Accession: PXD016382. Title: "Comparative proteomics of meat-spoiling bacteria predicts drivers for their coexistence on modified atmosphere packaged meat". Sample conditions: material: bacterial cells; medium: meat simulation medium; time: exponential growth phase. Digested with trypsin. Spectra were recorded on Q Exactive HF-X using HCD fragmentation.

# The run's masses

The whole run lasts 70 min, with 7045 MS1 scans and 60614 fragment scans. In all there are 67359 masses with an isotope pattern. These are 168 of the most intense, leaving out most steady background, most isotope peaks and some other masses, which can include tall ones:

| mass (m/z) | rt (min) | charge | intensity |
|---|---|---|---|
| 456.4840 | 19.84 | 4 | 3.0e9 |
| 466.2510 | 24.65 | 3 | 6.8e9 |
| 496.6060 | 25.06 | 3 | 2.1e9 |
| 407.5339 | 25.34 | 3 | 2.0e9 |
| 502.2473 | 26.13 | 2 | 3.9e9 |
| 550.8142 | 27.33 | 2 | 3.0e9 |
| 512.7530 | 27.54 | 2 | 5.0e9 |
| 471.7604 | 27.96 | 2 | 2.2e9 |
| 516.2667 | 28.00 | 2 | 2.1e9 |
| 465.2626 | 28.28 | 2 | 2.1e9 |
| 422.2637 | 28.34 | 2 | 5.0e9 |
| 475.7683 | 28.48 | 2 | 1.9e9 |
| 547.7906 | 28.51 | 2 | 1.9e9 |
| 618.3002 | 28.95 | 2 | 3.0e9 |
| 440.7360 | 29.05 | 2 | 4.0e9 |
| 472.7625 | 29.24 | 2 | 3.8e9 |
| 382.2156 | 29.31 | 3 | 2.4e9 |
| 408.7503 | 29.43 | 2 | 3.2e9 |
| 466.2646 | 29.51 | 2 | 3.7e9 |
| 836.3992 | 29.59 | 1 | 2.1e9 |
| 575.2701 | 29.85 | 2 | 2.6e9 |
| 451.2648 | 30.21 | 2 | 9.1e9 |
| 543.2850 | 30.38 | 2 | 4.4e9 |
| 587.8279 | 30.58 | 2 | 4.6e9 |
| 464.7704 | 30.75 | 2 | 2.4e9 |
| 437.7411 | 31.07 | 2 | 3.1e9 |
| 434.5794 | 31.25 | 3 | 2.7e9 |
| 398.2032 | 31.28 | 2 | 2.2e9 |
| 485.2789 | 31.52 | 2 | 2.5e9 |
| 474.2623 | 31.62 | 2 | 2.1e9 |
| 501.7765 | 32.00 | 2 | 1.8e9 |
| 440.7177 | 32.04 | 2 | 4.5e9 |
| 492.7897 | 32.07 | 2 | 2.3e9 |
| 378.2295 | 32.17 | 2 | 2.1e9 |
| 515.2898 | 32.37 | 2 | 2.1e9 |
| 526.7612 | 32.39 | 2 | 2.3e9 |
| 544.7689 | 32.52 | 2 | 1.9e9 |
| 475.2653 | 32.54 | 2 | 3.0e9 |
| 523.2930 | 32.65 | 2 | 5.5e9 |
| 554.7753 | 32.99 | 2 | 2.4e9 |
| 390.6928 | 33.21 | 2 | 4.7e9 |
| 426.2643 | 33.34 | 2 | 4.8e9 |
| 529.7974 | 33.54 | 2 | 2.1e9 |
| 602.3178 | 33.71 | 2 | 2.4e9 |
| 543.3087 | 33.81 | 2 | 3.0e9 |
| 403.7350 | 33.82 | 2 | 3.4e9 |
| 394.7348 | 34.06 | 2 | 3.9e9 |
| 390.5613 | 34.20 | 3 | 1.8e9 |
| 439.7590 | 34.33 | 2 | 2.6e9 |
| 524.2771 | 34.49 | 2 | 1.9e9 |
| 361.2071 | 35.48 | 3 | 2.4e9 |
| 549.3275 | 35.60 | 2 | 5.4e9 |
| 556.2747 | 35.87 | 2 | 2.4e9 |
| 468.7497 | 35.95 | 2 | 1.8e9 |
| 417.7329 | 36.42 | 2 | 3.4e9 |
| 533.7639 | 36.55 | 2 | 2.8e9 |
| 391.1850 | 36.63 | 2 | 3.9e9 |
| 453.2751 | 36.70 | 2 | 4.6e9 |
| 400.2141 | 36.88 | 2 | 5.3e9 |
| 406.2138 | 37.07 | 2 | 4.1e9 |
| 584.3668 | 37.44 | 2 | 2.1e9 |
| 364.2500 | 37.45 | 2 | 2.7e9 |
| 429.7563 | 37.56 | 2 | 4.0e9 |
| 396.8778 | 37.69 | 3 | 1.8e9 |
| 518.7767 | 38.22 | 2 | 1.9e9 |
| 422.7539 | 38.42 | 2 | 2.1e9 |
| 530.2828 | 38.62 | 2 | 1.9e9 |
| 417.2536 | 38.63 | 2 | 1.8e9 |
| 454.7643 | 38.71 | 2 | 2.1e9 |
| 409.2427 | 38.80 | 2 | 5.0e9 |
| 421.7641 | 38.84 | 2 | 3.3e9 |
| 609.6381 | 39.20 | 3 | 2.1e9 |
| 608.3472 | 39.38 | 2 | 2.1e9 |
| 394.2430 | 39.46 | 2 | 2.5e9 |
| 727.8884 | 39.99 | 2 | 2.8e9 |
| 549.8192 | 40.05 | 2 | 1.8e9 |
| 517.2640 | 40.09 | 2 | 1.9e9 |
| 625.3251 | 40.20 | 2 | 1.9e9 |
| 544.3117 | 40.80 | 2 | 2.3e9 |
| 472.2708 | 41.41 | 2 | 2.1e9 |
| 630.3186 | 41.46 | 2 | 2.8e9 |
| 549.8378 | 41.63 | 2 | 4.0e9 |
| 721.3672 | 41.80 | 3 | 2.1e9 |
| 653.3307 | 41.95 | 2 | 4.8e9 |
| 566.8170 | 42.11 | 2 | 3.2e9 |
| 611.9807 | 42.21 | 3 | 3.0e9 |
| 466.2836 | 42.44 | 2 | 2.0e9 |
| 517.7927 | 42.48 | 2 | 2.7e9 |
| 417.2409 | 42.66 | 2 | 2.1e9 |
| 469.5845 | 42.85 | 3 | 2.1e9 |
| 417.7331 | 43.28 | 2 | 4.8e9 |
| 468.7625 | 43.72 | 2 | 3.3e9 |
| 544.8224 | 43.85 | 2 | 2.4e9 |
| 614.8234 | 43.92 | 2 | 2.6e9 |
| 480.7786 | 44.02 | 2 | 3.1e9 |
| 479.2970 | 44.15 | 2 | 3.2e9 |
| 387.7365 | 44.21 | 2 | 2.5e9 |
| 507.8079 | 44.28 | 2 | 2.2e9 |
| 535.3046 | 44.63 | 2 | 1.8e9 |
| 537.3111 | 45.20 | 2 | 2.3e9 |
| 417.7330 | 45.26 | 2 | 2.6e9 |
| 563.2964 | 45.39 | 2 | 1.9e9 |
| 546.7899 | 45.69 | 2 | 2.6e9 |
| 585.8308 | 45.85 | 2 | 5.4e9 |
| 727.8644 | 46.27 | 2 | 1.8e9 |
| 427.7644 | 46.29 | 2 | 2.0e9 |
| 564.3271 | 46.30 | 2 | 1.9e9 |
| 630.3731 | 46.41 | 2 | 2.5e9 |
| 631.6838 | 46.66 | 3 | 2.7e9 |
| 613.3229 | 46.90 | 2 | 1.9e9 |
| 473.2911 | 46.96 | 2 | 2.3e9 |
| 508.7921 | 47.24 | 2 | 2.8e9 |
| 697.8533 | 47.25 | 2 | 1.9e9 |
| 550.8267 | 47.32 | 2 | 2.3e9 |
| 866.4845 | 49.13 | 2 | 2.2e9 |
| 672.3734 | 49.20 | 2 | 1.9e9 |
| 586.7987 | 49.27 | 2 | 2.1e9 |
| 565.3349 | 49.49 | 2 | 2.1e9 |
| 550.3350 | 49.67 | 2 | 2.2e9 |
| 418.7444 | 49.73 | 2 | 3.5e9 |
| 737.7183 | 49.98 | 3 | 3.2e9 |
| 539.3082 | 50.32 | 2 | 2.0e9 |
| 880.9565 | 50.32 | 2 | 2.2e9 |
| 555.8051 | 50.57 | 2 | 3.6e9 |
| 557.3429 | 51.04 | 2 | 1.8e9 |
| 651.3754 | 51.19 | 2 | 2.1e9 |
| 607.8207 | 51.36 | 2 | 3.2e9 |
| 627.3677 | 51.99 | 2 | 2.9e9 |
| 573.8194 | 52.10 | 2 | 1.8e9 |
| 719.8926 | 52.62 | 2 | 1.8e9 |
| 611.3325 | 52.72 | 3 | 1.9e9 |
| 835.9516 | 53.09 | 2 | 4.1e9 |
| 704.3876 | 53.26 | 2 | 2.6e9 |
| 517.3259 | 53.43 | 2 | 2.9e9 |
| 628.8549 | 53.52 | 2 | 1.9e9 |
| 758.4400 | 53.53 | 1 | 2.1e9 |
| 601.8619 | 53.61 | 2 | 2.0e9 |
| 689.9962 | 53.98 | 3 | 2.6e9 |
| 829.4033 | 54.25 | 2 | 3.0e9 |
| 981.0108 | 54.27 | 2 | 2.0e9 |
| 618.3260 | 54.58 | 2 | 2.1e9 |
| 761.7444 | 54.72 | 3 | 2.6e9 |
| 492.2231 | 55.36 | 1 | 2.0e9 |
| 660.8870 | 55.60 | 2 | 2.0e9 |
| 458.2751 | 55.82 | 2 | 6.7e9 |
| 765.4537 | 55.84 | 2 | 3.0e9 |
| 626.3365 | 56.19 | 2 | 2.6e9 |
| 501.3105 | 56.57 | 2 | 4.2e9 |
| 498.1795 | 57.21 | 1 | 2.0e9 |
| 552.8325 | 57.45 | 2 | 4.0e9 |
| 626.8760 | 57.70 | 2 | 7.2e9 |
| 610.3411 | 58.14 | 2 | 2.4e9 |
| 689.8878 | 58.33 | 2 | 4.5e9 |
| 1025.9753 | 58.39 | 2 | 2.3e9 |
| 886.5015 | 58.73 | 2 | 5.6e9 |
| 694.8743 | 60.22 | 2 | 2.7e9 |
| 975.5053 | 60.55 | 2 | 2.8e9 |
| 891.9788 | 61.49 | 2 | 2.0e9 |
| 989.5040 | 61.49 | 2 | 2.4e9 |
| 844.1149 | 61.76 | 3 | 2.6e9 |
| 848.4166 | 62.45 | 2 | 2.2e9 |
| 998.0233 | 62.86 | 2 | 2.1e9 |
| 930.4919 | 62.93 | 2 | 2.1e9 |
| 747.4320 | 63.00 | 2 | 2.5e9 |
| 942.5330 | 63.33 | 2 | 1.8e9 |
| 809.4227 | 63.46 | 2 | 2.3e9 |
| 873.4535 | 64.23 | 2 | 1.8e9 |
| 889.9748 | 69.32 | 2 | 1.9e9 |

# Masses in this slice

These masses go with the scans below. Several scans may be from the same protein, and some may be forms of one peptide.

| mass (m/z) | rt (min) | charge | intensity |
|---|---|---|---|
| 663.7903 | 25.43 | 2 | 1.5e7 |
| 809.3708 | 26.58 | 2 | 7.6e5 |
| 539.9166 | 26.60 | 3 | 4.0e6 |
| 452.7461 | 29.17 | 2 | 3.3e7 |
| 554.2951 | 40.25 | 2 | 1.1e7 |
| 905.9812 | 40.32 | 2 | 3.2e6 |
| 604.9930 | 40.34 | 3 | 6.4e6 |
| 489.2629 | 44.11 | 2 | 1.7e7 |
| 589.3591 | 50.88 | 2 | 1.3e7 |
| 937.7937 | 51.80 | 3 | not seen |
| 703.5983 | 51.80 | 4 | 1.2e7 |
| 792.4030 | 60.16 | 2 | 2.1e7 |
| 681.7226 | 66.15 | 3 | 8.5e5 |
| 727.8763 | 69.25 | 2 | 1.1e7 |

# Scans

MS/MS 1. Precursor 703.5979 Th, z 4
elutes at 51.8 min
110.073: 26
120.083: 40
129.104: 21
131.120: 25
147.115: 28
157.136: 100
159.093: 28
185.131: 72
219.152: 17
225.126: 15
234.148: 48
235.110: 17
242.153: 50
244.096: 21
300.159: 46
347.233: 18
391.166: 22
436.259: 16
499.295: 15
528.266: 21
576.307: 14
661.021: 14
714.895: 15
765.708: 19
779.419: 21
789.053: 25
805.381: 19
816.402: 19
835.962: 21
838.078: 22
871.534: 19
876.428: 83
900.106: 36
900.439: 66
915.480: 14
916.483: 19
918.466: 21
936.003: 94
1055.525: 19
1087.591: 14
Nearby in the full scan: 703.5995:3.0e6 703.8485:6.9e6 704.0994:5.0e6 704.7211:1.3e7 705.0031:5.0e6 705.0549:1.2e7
Leading candidate: LADFAEARPDGDAWLQHLNDNDISK, 90%
Source protein: ATP-dependent helicase/nuclease subunit A (addA, A0A9Q3SWN8)
Marked peaks: 110.073 = Imm-H, 120.083 = Imm-F, 129.104 = y1-H2O, 147.115 = y1, 157.136 = a2, 159.093 = Imm-W, 185.131 = b2, 234.148 = y2, 242.153 = LQ internal, 244.096 = GDA internal, 300.159 = b3, 347.233 = y3, 528.266 = y9^2, 576.307 = y5, 789.053 = y21^3, 805.381 = y7, 838.078 = y22^3, 876.428 = y23^3, 900.106 = y24^3, 900.439 = y24^3 M+1, 918.466 = y8, 1055.525 = y9

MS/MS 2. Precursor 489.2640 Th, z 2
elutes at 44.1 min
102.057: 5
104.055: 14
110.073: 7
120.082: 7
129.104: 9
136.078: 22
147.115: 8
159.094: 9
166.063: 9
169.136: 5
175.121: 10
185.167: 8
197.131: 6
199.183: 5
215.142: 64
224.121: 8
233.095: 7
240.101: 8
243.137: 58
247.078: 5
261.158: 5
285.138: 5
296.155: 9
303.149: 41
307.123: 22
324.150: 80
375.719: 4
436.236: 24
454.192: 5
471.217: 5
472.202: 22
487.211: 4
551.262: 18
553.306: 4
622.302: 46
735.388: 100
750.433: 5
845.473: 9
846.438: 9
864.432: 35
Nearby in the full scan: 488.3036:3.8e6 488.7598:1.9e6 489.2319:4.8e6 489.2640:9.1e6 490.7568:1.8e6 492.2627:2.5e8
Leading candidate: IELADNFR, 99%
Source protein: ATP-dependent helicase/nuclease subunit A (addA, A0A9Q3SWN8)
Marked peaks: 102.057 = Imm-E, 120.082 = Imm-F, 175.121 = y1, 215.142 = a2, 243.137 = b2, 436.236 = y3, 551.262 = y4, 622.302 = y5, 735.388 = y6, 864.432 = y7

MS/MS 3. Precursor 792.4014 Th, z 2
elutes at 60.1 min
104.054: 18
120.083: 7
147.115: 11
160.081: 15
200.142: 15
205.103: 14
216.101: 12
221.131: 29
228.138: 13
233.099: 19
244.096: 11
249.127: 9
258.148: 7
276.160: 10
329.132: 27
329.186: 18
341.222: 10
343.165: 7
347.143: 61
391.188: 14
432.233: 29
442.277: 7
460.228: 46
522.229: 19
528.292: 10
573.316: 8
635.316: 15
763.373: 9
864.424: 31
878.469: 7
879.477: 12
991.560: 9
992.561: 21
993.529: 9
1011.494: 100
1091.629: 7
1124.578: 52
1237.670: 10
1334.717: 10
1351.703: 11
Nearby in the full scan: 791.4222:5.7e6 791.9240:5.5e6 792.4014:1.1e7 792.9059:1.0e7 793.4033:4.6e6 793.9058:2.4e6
Leading candidate: MTNLIFTQLMDEK, 50%; MTNLLFTQLMDEK, 50%
The I/L forms fit the peaks equally well.
Source protein: ATP-dependent helicase/nuclease subunit A (addA, A0A9Q3SWN8)
Marked peaks under the best match: 104.054 = Imm-M, 120.083 = Imm-F, 147.115 = y1, 200.142 = NL-CO internal, 205.103 = a2, 216.101 = TN internal, 221.131 = FT-CO internal, 228.138 = NL internal, 233.099 = b2, 249.127 = FT internal, 258.148 = y2-H2O, 276.160 = y2, 329.132 = b3-H2O, 329.186 = TNL internal, 341.222 = NLI internal, 347.143 = b3, 391.188 = y3, 432.233 = a4, 460.228 = b4, 522.229 = y4, 573.316 = b5, 635.316 = y5, 763.373 = y6, 864.424 = y7, 1011.494 = y8, 1124.578 = y9, 1237.670 = y10, 1351.703 = y11

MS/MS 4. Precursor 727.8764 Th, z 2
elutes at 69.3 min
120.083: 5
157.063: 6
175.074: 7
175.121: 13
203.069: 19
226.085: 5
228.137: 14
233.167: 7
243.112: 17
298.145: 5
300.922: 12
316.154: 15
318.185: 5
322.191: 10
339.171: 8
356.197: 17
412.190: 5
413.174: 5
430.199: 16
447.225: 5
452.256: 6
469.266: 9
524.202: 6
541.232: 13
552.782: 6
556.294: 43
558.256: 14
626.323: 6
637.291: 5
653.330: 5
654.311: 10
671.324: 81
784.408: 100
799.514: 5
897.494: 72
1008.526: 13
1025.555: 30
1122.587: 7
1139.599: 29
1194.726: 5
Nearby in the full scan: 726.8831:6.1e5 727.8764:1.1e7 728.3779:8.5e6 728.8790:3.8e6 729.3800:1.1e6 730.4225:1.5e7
Leading candidate: SDLNQLIDSFFR, 99%
Source protein: ATP-dependent helicase/nuclease subunit A (addA, A0A9Q3SWN8)
Marked peaks: 120.083 = Imm-F, 175.074 = a2, 175.121 = y1, 203.069 = b2, 228.137 = LN internal, 243.112 = NQ internal, 298.145 = b3-H2O, 316.154 = b3, 322.191 = y2, 356.197 = LNQ internal, 412.190 = b4-H2O, 413.174 = b4-NH3, 430.199 = b4, 469.266 = y3, 541.232 = b5-NH3, 556.294 = y4, 558.256 = b5, 653.330 = b6-H2O, 654.311 = b6-NH3, 671.324 = y5, 784.408 = y6, 897.494 = y7, 1008.526 = y8-NH3, 1025.555 = y8, 1139.599 = y9

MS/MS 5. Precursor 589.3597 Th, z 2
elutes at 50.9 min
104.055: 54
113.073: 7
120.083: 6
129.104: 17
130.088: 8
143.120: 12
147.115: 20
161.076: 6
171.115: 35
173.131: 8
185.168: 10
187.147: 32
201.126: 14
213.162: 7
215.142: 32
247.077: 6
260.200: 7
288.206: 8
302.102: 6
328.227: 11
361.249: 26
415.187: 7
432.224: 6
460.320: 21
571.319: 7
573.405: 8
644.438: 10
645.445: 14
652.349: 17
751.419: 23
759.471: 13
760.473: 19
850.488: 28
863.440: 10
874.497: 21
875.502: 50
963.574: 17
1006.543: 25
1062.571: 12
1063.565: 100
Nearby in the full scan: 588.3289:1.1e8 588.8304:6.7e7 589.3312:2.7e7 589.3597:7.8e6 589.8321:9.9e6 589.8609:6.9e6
Leading candidate: TLIVVTQTFR, 90%
Source protein: ATP-dependent helicase/nuclease subunit A (addA, A0A9Q3SWN8)
Marked peaks: 120.083 = Imm-F, 187.147 = a2, 215.142 = b2, 328.227 = b3, 652.349 = y5, 751.419 = y6, 850.488 = y7, 963.574 = y8
Apparently also in the isolation window: IGMDDAIVTIK [z=2] - 147.115 = y1, 171.115 = b2, 260.200 = y2, 361.249 = y3, 460.320 = y4, 573.405 = y5, 644.438 = y6, 759.471 = y7, 874.497 = y8

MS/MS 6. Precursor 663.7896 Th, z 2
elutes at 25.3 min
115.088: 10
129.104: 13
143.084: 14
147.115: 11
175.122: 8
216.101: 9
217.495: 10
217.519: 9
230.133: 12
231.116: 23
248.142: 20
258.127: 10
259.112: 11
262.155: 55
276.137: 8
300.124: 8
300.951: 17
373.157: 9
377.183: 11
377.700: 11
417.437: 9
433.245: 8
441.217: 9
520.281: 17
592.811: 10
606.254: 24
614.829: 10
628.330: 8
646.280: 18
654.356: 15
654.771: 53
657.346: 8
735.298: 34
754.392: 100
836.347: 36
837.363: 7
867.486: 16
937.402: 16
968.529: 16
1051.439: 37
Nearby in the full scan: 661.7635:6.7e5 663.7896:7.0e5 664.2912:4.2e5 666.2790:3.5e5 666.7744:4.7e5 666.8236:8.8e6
Leading candidate: QFNTTENDDSR, 99%
Source protein: ATP-dependent helicase/nuclease subunit A (addA, A0A9Q3SWN8)
Marked peaks: 175.122 = y1, 216.101 = NT internal, 248.142 = a2, 258.127 = b2-H2O, 259.112 = b2-NH3, 262.155 = y2, 276.137 = b2, 373.157 = b3-NH3, 377.183 = y3, 606.254 = y5, 735.298 = y6, 836.347 = y7, 937.402 = y8, 1051.439 = y9

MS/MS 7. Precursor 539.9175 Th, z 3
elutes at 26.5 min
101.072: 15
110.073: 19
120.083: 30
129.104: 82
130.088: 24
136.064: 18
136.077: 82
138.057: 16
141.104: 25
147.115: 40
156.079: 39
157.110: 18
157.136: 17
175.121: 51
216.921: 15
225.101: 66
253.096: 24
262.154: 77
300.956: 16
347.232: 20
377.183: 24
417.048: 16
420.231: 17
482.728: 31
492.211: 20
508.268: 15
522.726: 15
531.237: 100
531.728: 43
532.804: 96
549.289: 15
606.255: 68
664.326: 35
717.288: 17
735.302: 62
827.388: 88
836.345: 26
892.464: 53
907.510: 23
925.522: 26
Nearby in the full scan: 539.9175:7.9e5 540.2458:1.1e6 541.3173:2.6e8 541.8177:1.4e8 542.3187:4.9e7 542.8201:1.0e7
Relative to scan 6, the neutral mass is about 291.17 Da heavier. Shared peaks include scan 6's y1, y2, y3, y5, y6 and y7.
Leading candidate: YKQFNTTENDDSR, 99%
Source protein: ATP-dependent helicase/nuclease subunit A (addA, A0A9Q3SWN8)
Marked peaks: 101.072 = Imm-Q, 120.083 = Imm-F, 136.077 = Imm-Y, 157.110 = y1-H2O, 175.121 = y1, 262.154 = y2, 377.183 = y3, 420.231 = b3, 492.211 = y4, 549.289 = b4-H2O, 606.255 = y5, 717.288 = y6-H2O, 735.302 = y6, 836.345 = y7

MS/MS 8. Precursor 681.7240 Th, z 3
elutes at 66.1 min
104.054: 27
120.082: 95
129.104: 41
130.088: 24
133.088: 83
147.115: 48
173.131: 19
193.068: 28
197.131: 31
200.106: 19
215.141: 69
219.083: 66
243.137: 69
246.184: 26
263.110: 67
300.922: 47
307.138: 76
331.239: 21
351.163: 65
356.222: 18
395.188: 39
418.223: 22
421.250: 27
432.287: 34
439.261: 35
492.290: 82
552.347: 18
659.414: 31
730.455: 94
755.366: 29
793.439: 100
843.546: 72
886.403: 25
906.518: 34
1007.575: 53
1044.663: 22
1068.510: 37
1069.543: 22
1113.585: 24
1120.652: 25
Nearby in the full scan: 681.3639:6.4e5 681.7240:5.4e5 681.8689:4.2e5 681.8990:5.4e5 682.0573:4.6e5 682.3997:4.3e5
Leading candidate: GIKDEPDMLSILAQVTAIK selected as M+1, 90%
Source protein: ATP-dependent helicase/nuclease subunit A (addA, A0A9Q3SWN8)
Marked peaks: 104.054 = Imm-M, 129.104 = y1-H2O, 130.088 = y1-NH3, 147.115 = y1, 331.239 = y3, 432.287 = y4, 659.414 = y6, 730.455 = y7, 755.366 = b7, 843.546 = y8, 886.403 = b8, 1068.510 = b10-H2O

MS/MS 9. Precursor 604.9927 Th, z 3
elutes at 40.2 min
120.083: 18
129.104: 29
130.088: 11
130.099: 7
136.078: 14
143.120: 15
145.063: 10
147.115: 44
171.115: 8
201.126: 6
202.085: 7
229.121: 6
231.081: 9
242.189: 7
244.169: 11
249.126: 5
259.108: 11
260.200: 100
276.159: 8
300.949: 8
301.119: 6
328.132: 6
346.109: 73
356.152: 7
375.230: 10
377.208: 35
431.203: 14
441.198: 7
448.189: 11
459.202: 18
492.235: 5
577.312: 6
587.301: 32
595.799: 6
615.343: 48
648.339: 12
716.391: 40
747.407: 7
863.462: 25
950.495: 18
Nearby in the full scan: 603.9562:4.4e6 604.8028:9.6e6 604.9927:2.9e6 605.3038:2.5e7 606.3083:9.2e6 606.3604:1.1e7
Leading candidate: AVEETGHNILVAASAGSGK selected as M+2, 40%
Source protein: ATP-dependent helicase/nuclease subunit A (addA, A0A9Q3SWN8), if the peptide is right
Marked peaks: 130.088 = y1-NH3, 143.120 = a2, 147.115 = y1, 171.115 = b2, 648.339 = y8, 747.407 = y9

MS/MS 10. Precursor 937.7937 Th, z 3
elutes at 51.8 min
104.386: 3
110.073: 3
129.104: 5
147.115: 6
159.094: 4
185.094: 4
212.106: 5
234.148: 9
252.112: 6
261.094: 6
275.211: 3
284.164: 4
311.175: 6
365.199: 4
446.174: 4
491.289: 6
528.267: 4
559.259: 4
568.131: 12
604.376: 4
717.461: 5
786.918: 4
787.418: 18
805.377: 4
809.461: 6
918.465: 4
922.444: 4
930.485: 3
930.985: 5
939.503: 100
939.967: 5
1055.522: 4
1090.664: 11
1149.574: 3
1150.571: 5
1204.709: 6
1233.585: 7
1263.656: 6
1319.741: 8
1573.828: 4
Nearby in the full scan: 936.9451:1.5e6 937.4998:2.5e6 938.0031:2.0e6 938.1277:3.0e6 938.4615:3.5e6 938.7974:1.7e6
The same neutral mass as scan 1, at another charge and at about the same time. Recurring here: that scan's y1, y2, y7, y8, y9 and y9^2.
Leading candidate: LADFAEARPDGDAWLQHLNDNDISK, 60%
Source protein: ATP-dependent helicase/nuclease subunit A (addA, A0A9Q3SWN8), if the peptide is right
Marked peaks: 110.073 = Imm-H, 129.104 = y1-H2O, 147.115 = y1, 159.094 = Imm-W, 234.148 = y2, 528.267 = y9^2, 805.377 = y7, 918.465 = y8, 1055.522 = y9

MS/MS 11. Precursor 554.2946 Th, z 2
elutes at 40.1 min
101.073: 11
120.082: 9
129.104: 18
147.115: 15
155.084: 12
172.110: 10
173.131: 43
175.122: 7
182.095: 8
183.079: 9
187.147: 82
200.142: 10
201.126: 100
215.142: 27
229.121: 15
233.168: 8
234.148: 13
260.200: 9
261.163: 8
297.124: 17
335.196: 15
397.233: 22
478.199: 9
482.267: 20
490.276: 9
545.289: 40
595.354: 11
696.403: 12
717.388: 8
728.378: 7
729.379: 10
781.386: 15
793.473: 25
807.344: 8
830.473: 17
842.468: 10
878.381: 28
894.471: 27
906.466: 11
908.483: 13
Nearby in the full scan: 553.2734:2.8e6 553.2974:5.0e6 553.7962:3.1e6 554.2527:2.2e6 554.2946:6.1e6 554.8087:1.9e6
Leading candidate: QADPTLFTSK, 99%
Source protein: ATP-dependent helicase/nuclease subunit A (addA, A0A9Q3SWN8)
Marked peaks: 101.073 = a1, 120.082 = Imm-F, 129.104 = y1-H2O, 147.115 = y1, 172.110 = a2, 182.095 = b2-H2O, 183.079 = b2-NH3, 234.148 = y2, 297.124 = b3-H2O, 335.196 = y3, 397.233 = y7^2, 482.267 = y4, 545.289 = parent-H2O^2, 595.354 = y5, 696.403 = y6, 908.483 = y8

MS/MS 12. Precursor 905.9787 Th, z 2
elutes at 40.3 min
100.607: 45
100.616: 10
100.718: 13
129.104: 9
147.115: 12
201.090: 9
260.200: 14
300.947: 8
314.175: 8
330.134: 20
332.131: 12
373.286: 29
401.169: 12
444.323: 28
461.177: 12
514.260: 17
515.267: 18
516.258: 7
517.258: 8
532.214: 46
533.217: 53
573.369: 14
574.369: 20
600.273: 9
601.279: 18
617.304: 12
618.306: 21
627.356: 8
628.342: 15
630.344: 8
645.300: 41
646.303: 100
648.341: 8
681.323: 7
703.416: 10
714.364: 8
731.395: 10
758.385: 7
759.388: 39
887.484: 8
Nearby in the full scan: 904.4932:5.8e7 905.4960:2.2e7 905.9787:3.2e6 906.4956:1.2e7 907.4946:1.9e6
Leading candidate: AVEETGHNILVAASAGSGK, 60%
Source protein: ATP-dependent helicase/nuclease subunit A (addA, A0A9Q3SWN8), if the peptide is right
Marked peaks: 129.104 = y1-H2O, 147.115 = y1, 648.341 = y8

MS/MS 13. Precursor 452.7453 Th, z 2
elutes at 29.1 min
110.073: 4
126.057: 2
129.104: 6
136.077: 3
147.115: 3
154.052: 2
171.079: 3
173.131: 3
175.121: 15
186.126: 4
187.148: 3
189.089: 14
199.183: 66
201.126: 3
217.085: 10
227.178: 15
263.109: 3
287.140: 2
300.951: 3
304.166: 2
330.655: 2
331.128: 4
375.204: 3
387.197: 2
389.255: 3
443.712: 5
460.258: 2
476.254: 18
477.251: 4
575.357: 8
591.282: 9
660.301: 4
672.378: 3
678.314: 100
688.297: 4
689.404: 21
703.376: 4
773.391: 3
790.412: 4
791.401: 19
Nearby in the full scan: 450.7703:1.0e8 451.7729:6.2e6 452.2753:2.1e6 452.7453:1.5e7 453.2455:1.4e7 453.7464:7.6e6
Leading candidate: LLSDTAER, 99%
Source protein: ATP-dependent helicase/nuclease subunit A (addA, A0A9Q3SWN8)
Marked peaks: 173.131 = LS-CO internal, 175.121 = y1, 199.183 = a2, 201.126 = LS internal, 227.178 = b2, 287.140 = y2-NH3, 304.166 = y2, 330.655 = y6-H2O^2, 375.204 = y3, 387.197 = y7-H2O^2, 476.254 = y4, 591.282 = y5, 660.301 = y6-H2O, 678.314 = y6, 773.391 = y7-H2O, 791.401 = y7
Apparently also in the isolation window: SENVSITR [z=2] - 217.085 = b2, 331.128 = b3, 389.255 = y3, 575.357 = y5, 689.404 = y6

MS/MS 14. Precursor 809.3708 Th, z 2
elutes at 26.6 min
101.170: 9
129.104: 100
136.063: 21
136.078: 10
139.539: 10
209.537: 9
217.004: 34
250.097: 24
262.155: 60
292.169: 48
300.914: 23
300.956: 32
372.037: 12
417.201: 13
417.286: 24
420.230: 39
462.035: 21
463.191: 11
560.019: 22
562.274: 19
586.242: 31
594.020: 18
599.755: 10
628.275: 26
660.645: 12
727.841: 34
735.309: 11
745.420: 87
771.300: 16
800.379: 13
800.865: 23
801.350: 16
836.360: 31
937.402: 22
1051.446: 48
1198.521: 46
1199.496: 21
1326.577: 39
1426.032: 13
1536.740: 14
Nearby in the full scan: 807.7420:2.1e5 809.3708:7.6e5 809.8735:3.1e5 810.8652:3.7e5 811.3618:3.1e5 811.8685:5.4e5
Same neutral mass as scan 7, in a different charge state and at about the same time. The peaks in common include that scan's b3, y2, y6 and y7.
Leading candidate: YKQFNTTENDDSR, 99%
Source protein: ATP-dependent helicase/nuclease subunit A (addA, A0A9Q3SWN8)
Marked peaks: 136.078 = Imm-Y, 262.155 = y2, 292.169 = b2, 420.230 = b3, 599.755 = y10^2, 727.841 = y12^2, 735.309 = y6, 800.865 = parent-NH3^2, 836.360 = y7, 937.402 = y8, 1051.446 = y9, 1198.521 = y10, 1326.577 = y11

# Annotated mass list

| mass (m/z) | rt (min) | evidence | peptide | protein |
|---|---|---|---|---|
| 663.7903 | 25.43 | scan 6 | QFNTTENDDSR | addA |
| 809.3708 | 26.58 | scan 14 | YKQFNTTENDDSR | addA |
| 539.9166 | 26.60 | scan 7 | YKQFNTTENDDSR | addA |
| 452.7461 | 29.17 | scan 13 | LLSDTAER | addA |
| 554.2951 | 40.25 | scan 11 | QADPTLFTSK | addA |
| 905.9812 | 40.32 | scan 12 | AVEETGHNILVAASAGSGK (uncertain) | addA, if the peptide is right |
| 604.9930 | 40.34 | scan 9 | AVEETGHNILVAASAGSGK selected as M+2 (only a guess) | addA, if the peptide is right |
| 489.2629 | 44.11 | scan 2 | IELADNFR | addA |
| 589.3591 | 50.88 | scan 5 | TLIVVTQTFR | addA |
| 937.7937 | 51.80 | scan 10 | LADFAEARPDGDAWLQHLNDNDISK (uncertain) | addA, if the peptide is right |
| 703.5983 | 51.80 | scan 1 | LADFAEARPDGDAWLQHLNDNDISK | addA |
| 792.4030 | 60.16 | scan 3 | MTNLIFTQLMDEK (I or L uncertain) | addA |
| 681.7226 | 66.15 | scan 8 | GIKDEPDMLSILAQVTAIK selected as M+1 | addA |
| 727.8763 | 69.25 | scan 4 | SDLNQLIDSFFR | addA |

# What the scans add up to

- Scans 1, 2, 3, 4, 5, 6, 7, 8, 11, 13 and 14: 10 peptides of ATP-dependent helicase/nuclease subunit A (addA, A0A9Q3SWN8). These scans cover residues 125-132, 181-205, 295-313, 321-332, 351-360, 442-472 and 480-492 of its 1242 residues. Scans 9, 10 and 12 may belong here too.